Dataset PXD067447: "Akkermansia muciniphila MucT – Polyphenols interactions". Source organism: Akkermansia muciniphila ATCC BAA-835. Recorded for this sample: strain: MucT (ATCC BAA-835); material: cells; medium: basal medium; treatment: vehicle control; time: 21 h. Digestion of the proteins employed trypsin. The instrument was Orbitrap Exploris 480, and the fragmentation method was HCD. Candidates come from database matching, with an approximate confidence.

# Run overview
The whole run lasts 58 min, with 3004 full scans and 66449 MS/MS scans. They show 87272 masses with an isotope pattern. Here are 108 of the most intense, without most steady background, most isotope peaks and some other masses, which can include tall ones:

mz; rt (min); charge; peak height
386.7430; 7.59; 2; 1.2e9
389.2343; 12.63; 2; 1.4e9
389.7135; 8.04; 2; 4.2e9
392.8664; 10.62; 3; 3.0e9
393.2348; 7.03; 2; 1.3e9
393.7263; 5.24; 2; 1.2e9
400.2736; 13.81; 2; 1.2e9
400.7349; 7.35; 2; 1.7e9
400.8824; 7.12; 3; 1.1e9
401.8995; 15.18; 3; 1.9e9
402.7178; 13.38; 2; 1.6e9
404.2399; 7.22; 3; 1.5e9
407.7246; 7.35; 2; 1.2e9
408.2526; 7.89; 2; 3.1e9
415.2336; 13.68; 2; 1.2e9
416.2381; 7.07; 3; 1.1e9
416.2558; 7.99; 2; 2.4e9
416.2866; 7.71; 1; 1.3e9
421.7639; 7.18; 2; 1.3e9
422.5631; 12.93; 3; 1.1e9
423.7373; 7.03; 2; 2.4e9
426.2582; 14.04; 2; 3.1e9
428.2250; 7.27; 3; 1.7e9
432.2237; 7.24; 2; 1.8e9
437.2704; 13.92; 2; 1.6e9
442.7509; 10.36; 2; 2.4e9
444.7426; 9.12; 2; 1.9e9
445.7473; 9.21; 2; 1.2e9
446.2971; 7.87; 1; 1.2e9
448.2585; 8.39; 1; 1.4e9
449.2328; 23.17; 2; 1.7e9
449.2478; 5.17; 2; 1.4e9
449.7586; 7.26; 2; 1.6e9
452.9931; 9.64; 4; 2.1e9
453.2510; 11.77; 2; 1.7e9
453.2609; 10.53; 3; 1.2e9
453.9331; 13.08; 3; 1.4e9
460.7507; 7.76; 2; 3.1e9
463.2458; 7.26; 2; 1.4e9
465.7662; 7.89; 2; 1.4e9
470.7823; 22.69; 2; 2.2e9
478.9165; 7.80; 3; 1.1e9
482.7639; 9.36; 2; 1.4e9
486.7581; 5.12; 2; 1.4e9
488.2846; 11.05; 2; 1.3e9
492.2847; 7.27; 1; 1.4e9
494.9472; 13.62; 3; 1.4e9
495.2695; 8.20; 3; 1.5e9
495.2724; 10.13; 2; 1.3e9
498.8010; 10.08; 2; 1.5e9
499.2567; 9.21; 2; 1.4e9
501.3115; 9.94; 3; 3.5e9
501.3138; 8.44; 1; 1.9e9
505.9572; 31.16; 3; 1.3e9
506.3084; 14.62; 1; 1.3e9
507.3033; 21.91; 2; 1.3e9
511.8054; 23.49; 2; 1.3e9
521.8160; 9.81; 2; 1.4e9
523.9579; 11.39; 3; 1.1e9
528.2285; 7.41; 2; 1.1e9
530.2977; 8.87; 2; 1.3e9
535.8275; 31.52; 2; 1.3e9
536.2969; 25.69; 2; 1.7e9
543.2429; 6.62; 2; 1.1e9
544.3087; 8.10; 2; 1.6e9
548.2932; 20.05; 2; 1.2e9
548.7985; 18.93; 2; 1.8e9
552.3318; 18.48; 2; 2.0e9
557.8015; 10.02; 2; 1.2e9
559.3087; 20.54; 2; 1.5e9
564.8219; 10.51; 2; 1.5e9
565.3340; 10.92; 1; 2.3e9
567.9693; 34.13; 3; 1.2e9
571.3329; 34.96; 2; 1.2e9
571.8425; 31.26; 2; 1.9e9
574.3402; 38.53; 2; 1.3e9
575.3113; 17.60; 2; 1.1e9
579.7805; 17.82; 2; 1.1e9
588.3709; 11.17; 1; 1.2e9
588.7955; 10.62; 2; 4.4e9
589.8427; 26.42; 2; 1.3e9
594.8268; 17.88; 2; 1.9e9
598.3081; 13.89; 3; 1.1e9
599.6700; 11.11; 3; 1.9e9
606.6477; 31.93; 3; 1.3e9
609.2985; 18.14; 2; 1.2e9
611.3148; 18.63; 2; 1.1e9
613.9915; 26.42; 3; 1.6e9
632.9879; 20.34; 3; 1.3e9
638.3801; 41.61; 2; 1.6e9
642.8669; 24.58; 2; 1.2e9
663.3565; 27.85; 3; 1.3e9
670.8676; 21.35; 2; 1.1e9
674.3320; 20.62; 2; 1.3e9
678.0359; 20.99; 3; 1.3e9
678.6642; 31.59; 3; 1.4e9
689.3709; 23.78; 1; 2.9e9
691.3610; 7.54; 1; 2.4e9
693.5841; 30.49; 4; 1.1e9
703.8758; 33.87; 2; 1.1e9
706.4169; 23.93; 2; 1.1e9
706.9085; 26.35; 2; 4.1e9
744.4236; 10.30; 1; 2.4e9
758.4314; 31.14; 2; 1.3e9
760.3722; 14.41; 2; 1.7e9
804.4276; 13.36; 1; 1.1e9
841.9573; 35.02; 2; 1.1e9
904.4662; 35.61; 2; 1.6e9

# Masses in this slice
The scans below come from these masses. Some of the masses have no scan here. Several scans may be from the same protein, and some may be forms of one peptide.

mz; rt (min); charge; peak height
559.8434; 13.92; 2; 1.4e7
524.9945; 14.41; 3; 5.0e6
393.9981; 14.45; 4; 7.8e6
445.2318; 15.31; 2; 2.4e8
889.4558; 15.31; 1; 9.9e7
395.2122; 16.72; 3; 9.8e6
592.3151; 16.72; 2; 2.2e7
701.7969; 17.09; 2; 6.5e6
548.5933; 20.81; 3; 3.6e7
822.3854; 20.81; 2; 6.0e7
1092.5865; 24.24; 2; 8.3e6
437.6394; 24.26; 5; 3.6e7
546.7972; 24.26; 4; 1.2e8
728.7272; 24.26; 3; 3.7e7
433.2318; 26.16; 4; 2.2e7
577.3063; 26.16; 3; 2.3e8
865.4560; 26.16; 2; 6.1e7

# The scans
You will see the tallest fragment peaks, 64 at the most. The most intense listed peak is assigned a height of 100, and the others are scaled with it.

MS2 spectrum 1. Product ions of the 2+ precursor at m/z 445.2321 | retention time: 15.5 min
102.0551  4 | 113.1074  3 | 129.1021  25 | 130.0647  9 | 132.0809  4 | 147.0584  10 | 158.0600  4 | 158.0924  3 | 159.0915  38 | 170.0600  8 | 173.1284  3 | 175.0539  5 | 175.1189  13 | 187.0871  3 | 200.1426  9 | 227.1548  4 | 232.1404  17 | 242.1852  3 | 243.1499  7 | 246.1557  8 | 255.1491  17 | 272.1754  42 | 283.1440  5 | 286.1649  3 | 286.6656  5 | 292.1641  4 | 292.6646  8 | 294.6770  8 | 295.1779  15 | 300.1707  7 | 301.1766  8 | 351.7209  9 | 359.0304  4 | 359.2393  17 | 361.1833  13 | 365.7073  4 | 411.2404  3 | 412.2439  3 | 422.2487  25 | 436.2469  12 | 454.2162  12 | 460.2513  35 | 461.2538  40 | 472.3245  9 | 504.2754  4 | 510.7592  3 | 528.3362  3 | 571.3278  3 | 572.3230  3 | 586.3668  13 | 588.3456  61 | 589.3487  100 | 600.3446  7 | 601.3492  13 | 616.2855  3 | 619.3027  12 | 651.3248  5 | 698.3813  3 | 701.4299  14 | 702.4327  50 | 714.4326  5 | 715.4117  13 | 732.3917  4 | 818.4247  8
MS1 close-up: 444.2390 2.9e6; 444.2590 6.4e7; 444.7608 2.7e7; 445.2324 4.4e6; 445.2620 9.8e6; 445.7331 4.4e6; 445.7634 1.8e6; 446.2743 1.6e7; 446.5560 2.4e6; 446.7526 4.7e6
Peptide call: ACENIIAR
How sure: 0.90
Peak identities: 102.0551 imm E, 147.0584 a2, 158.0924 y1-NH3, 175.0539 b2, 175.1189 y1, 246.1557 y2, 359.2393 y3, 472.3245 y4, 586.3668 y5, 698.3813 y6-NH3, 715.4117 y6, 818.4247 y7
Probable second peptide in the scan: WLKVEGR, charge 2, m/z 444.26; its peaks: 232.1404 y2, 300.1707 b2, 361.1833 y3, 460.2513 y4, 588.3456 y5, 701.4299 y6

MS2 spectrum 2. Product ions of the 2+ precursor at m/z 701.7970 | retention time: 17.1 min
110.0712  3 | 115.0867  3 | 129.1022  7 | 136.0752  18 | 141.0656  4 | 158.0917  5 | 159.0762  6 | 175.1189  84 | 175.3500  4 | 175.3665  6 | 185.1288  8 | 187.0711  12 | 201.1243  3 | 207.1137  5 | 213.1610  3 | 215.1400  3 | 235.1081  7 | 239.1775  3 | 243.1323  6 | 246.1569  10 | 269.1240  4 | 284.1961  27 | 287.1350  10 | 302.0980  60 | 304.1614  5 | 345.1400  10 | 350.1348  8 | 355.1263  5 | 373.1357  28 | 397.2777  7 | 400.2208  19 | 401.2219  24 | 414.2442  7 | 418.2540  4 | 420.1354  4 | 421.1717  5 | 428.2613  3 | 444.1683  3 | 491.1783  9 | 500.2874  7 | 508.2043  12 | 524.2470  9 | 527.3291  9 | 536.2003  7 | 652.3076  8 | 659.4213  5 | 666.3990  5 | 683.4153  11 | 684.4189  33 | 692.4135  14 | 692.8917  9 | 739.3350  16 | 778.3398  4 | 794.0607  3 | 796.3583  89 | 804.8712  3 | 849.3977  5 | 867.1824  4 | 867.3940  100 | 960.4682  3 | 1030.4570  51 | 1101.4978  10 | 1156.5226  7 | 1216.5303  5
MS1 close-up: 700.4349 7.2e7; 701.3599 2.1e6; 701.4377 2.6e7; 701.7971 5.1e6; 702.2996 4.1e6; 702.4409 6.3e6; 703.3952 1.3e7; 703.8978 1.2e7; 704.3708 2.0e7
Peptide call: ADDAYAGSQSFDR
How sure: 0.99
Peak identities: 136.0752 imm Y, 158.0917 y1-NH3, 159.0762 a2, 175.1189 y1, 187.0711 b2, 207.1137 internal AY-CO, 235.1081 internal AY, 302.0980 b3, 345.1400 a4, 350.1348 internal DAY, 355.1263 b4-H2O, 373.1357 b4, 421.1717 internal DAYA, 508.2043 a5, 524.2470 y4, 536.2003 b5, 652.3076 y5, 739.3350 y6, 778.3398 y7-H2O, 796.3583 y7, 867.3940 y8, 1030.4570 y9, 1101.4978 y10, 1216.5303 y11

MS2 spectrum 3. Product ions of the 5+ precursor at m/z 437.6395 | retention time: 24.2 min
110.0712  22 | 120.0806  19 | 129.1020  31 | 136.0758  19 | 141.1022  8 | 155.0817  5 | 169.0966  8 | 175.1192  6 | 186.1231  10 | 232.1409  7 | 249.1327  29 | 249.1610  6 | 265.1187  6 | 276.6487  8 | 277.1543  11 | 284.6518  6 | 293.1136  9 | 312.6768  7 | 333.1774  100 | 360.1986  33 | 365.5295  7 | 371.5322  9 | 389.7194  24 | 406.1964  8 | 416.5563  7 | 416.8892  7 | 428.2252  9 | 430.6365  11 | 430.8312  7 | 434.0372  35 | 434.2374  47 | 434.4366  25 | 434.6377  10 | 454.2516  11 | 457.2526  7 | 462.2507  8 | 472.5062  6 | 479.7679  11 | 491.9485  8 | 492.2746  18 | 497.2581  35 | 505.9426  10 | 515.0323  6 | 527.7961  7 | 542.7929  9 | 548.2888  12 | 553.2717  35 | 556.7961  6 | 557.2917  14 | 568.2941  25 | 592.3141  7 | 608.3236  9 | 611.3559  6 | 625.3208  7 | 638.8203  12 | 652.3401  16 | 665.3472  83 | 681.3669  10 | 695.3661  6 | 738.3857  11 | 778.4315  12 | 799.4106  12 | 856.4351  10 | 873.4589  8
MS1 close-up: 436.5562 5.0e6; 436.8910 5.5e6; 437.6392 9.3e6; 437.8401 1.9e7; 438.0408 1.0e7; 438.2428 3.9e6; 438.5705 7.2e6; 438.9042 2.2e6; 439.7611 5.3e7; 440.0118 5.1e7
Peptide call: QAVRDVFGKEYLLPAHQGR
How sure: 0.99
Peak identities: 110.0712 imm H, 120.0806 imm F, 136.0758 imm Y, 141.1022 internal PA-CO, 169.0966 internal PA, 175.1192 y1, 186.1231 internal GK, 232.1409 y2, 249.1327 y4^2, 249.1610 internal YL-CO, 265.1187 internal EY-CO, 276.6487 b5-H2O^2, 277.1543 internal YL, 284.6518 y5^2, 293.1136 internal EY, 333.1774 y6^2, 360.1986 y3, 389.7194 y7^2, 406.1964 internal EYL, 428.2252 b8-H2O^2, 434.0372 parent-H2O^5, 434.2374 parent-NH3^5, 434.4366 parent-NH3^5 isotope, 434.6377 parent-NH3^5 2nd isotope, 492.2746 b9-H2O^2, 497.2581 y4, 505.9426 y13^3, 527.7961 y9^2, 553.2717 b5-NH3, 556.7961 b10-H2O^2, 557.2917 b10-NH3^2, 568.2941 y5, 592.3141 y10^2, 638.8203 b11-NH3^2, 652.3401 b6-NH3, 665.3472 y6, 695.3661 b12-NH3^2, 778.4315 y7, 799.4106 b7-NH3, 856.4351 b8-NH3, 873.4589 b8

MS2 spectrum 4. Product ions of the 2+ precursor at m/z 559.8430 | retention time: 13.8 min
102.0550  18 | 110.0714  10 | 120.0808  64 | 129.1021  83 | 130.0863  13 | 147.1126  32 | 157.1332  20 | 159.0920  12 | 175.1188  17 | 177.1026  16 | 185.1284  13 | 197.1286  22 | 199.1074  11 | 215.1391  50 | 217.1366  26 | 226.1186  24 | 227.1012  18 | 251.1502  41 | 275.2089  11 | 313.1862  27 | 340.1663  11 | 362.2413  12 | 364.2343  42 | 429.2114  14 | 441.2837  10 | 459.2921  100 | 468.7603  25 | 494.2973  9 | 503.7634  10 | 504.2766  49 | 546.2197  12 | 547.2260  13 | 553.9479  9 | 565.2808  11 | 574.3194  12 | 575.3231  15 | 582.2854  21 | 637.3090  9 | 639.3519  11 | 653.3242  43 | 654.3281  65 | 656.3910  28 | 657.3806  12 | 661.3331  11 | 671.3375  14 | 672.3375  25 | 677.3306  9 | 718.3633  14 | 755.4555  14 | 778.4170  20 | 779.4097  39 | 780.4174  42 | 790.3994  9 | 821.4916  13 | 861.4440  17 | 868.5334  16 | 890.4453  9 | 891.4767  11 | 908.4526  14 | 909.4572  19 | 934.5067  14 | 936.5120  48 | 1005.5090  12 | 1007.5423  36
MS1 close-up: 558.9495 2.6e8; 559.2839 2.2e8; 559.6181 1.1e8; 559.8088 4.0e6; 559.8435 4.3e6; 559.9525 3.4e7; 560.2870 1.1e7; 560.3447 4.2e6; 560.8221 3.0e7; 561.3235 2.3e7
Peptide call: LHLVPVERR
How sure: 0.90
Peak identities: 102.0550 imm E, 110.0714 imm H, 175.1188 y1, 251.1502 b2, 364.2343 b3, 494.2973 y8-H2O^2, 639.3519 y5-NH3, 656.3910 y5, 755.4555 y6, 868.5334 y7
Probable second peptide in the scan: ELNKDAPEGFDPSKK, charge 3, m/z 558.95; its peaks: 147.1126 y1, 275.2089 y2, 362.2413 y3, 459.2921 y4, 574.3194 y5, 671.3375 b6

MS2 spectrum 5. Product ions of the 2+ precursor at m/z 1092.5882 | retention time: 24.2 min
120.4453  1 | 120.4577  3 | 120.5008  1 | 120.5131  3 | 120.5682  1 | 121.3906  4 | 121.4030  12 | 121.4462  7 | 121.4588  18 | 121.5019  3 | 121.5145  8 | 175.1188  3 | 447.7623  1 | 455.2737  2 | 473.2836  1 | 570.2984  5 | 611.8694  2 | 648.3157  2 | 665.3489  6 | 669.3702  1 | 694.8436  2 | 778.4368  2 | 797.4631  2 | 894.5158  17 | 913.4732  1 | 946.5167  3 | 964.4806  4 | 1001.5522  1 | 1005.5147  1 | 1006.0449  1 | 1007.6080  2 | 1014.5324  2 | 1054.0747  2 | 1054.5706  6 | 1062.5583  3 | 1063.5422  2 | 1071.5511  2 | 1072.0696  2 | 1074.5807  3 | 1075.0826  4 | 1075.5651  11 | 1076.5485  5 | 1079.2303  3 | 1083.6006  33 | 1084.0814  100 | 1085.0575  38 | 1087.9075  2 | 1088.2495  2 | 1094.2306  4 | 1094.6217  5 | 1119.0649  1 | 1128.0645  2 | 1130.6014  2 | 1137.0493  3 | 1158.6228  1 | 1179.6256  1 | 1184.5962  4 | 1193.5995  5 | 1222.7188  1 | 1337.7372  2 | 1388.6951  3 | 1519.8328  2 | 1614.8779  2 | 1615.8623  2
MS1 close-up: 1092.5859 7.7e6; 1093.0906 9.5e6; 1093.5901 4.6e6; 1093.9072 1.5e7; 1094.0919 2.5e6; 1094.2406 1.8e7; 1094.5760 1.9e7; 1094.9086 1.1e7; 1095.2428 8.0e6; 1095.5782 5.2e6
The same neutral mass as scan 3, at another charge and at about the same time. Recurring here: that scan's y1, y6 and y7.
Peptide call: QAVRDVFGKEYLLPAHQGR
How sure: 0.90
Peak identities: 175.1188 y1, 455.2737 b4, 570.2984 b5, 648.3157 y6-NH3, 665.3489 y6, 669.3702 b6, 778.4368 y7, 1001.5522 b9, 1054.5706 y9, 1083.6006 parent-H2O^2, 1084.0814 parent-NH3^2, 1130.6014 b10, 1519.8328 b13, 1614.8779 y14

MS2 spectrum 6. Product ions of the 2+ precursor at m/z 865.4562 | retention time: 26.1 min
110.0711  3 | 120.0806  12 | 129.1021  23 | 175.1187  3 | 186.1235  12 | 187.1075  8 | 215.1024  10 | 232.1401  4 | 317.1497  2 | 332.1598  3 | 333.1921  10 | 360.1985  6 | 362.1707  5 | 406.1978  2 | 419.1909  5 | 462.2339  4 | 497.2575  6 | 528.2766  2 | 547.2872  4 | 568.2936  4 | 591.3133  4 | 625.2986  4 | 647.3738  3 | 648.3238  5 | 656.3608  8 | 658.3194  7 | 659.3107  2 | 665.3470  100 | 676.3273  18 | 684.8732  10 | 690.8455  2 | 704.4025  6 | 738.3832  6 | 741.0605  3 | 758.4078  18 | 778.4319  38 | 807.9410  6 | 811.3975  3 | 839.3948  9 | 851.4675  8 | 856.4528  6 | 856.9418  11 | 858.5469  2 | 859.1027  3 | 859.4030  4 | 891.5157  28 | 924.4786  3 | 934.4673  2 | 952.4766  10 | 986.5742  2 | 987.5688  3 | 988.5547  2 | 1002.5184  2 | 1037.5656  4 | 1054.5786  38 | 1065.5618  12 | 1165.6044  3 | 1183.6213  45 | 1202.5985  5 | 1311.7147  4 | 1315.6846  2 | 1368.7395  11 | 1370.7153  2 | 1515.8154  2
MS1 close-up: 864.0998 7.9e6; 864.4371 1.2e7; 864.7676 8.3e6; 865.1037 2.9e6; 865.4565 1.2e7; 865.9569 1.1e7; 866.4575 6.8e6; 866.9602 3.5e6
Compared with scan 3, this peptide measures about 454.26 Da lighter. The peaks in common include that scan's y1, y2, y3, y4, y5, y6 and y7. Moved by the same mass: scan 3's b8 to 419.1909 (b4 here).
Peptide call: DVFGKEYLLPAHQGR
How sure: 0.99
Peak identities: 110.0711 imm H, 120.0806 imm F, 175.1187 y1, 186.1235 internal GK, 187.1075 a2, 215.1024 b2, 232.1401 y2, 333.1921 internal FGK, 360.1985 y3, 362.1707 b3, 406.1978 internal EYL, 419.1909 b4, 462.2339 internal FGKE, 497.2575 y4, 547.2872 b5, 568.2936 y5, 648.3238 y6-NH3, 656.3608 y11^2, 658.3194 b6-H2O, 665.3470 y6, 676.3273 b6, 684.8732 y12^2, 758.4078 y13^2, 778.4319 y7, 807.9410 y14^2, 811.3975 a7, 839.3948 b7, 856.4528 parent-H2O^2, 856.9418 parent-NH3^2, 891.5157 y8, 924.4786 a8, 934.4673 b8-H2O, 952.4766 b8, 1037.5656 a9, 1054.5786 y9, 1065.5618 b9, 1165.6044 y10-H2O, 1183.6213 y10, 1311.7147 y11, 1368.7395 y12, 1370.7153 b12, 1515.8154 y13

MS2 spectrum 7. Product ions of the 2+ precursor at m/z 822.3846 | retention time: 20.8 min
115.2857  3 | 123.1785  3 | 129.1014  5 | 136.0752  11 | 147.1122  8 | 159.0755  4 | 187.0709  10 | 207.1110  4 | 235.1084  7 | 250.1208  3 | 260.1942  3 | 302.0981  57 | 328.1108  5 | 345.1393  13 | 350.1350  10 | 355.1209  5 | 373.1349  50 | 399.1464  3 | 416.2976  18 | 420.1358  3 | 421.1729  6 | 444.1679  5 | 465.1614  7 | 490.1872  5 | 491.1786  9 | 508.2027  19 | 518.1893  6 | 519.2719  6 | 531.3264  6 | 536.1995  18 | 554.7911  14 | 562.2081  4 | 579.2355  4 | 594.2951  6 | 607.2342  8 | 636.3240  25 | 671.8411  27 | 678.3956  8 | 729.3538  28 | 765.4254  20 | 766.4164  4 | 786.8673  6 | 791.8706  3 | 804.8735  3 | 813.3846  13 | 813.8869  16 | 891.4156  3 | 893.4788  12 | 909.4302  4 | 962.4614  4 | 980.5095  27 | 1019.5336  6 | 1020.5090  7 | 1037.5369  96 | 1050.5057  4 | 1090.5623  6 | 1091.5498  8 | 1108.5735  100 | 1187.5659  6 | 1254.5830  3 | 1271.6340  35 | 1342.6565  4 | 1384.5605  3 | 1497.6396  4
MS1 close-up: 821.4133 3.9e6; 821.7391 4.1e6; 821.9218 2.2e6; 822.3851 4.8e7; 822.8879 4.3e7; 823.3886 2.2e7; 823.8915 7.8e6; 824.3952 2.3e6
Relative to scan 2, the neutral mass is about 241.18 Da heavier. The peaks in common include scan 2's b2, b3, b4 and b5. Shifted by that mass: that scan's y1 to 416.2976 (y3 here), y4 to 765.4254 (y6 here), y5 to 893.4788 (y7 here), y6 to 980.5095 (y8 here), y7 to 1037.5369 (y9 here).
Peptide call: ADDAYAGSQSFDRLK
How sure: 0.99
Peak identities: 129.1014 y1-H2O, 136.0752 imm Y, 147.1122 y1, 159.0755 a2, 187.0709 b2, 207.1110 internal AY-CO, 235.1084 internal AY, 260.1942 y2, 302.0981 b3, 345.1393 a4, 350.1350 internal DAY, 355.1209 b4-H2O, 373.1349 b4, 416.2976 y3, 421.1729 internal DAYA, 465.1614 internal DDAY, 508.2027 a5, 518.1893 b5-H2O, 519.2719 y9^2, 531.3264 y4, 536.1995 b5, 554.7911 y10^2, 607.2342 b6, 636.3240 y11^2, 671.8411 y12^2, 678.3956 y5, 729.3538 y13^2, 765.4254 y6, 786.8673 y14^2, 813.3846 parent-H2O^2, 813.8869 parent-H2O^2 isotope, 893.4788 y7, 980.5095 y8, 1019.5336 y9-H2O, 1020.5090 y9-NH3, 1037.5369 y9, 1090.5623 y10-H2O, 1091.5498 y10-NH3, 1108.5735 y10, 1271.6340 y11, 1384.5605 b13

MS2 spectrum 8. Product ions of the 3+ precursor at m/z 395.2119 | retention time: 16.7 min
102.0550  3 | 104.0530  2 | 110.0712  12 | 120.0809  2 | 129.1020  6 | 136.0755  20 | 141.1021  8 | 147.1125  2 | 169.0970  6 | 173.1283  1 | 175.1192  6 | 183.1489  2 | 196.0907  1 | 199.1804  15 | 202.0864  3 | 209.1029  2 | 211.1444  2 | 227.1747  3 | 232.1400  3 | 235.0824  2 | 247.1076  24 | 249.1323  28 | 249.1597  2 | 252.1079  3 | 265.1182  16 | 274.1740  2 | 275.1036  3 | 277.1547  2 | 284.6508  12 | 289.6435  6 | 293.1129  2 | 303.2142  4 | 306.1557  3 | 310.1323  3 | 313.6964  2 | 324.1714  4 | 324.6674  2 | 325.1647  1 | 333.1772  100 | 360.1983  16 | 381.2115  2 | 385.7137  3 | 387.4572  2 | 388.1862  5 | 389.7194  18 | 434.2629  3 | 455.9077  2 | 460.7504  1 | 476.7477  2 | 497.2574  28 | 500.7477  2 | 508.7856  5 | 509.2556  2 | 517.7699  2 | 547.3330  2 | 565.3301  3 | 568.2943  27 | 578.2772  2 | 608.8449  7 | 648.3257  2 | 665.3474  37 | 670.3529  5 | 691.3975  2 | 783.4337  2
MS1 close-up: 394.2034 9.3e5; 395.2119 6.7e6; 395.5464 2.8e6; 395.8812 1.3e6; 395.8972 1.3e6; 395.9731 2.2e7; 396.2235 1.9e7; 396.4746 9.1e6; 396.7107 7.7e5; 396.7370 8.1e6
Compared with scan 6, the neutral mass is about 546.28 Da lighter. Recurring here: scan 6's y1, y2, y3, y4, y5 and y6. Shifted by that mass: scan 6's b7 to 293.1129 (b2 here).
Peptide call: EYLLPAHQGR
How sure: 0.99
Peak identities: 102.0550 a1, 110.0712 imm H, 136.0755 imm Y, 141.1021 internal PA-CO, 169.0970 internal PA, 175.1192 y1, 183.1489 internal LP-CO, 199.1804 internal LL-CO, 209.1029 internal AH, 211.1444 internal LP, 227.1747 internal LL, 232.1400 y2, 249.1323 y4^2, 249.1597 internal YL-CO, 265.1182 a2, 275.1036 b2-H2O, 277.1547 internal YL, 284.6508 y5^2, 293.1129 b2, 306.1557 internal PAH, 324.6674 y6-NH3^2, 333.1772 y6^2, 360.1983 y3, 388.1862 b3-H2O, 389.7194 y7^2, 476.7477 b8^2, 497.2574 y4, 568.2943 y5, 648.3257 y6-NH3, 665.3474 y6

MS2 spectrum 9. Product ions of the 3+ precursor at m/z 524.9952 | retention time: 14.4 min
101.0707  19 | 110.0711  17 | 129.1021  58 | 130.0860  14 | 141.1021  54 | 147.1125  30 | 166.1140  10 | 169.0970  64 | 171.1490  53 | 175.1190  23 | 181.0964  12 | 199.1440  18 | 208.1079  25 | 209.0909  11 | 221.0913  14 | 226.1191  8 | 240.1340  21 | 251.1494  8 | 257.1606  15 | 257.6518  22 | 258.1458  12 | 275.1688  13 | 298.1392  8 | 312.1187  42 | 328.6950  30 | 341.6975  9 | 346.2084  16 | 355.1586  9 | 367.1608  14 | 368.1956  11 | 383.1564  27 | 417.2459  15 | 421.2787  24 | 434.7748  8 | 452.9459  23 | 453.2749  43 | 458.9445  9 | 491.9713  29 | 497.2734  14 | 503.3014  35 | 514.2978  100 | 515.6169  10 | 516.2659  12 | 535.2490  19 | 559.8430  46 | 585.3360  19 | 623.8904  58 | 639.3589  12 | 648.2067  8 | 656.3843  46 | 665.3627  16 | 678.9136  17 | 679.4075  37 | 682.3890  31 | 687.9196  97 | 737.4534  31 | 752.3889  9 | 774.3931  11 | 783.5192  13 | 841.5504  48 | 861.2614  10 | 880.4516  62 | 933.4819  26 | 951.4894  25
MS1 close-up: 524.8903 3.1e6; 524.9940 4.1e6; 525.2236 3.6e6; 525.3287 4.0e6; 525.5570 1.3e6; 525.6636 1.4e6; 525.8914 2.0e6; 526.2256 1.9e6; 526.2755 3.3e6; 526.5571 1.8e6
Peptide call: VVQKLHLVPVERR
How sure: 0.99
Peak identities: 101.0707 imm Q, 110.0711 imm H, 166.1140 y2^2, 171.1490 a2, 175.1190 y1, 199.1440 b2, 328.6950 y5^2, 434.7748 y7^2, 491.9713 y12^3, 503.3014 y8^2, 559.8430 y9^2, 623.8904 y10^2, 639.3589 y5-NH3, 656.3843 y5, 678.9136 y11-H2O^2, 679.4075 y11-NH3^2, 687.9196 y11^2, 737.4534 y12^2

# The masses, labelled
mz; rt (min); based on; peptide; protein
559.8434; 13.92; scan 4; LHLVPVERR; Tryptophanase (B2UP35)
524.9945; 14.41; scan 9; VVQKLHLVPVERR; Tryptophanase (B2UP35)
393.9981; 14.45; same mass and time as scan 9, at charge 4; VVQKLHLVPVERR; Tryptophanase (B2UP35)
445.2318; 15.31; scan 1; ACENIIAR; Tryptophanase (B2UP35)
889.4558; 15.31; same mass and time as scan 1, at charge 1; ACENIIAR; Tryptophanase (B2UP35)
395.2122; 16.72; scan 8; EYLLPAHQGR; Tryptophanase (B2UP35)
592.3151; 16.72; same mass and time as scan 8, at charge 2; EYLLPAHQGR; Tryptophanase (B2UP35)
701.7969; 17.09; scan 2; ADDAYAGSQSFDR; Tryptophanase (B2UP35)
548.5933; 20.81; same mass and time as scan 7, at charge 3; ADDAYAGSQSFDRLK; Tryptophanase (B2UP35)
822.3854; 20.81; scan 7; ADDAYAGSQSFDRLK; Tryptophanase (B2UP35)
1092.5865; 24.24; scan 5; QAVRDVFGKEYLLPAHQGR; Tryptophanase (B2UP35)
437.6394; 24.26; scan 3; QAVRDVFGKEYLLPAHQGR; Tryptophanase (B2UP35)
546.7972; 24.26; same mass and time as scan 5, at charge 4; QAVRDVFGKEYLLPAHQGR; Tryptophanase (B2UP35)
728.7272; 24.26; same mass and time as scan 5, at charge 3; QAVRDVFGKEYLLPAHQGR; Tryptophanase (B2UP35)
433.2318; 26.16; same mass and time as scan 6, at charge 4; DVFGKEYLLPAHQGR; Tryptophanase (B2UP35)
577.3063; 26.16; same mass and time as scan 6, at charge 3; DVFGKEYLLPAHQGR; Tryptophanase (B2UP35)
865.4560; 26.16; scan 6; DVFGKEYLLPAHQGR; Tryptophanase (B2UP35)

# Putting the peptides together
- Scans 1, 2, 3, 4, 5, 6, 7, 8 and 9: 8 peptides of Tryptophanase (Amuc_1995, B2UP35). These scans cover residues 26-38 and 81-122 of its 487 residues.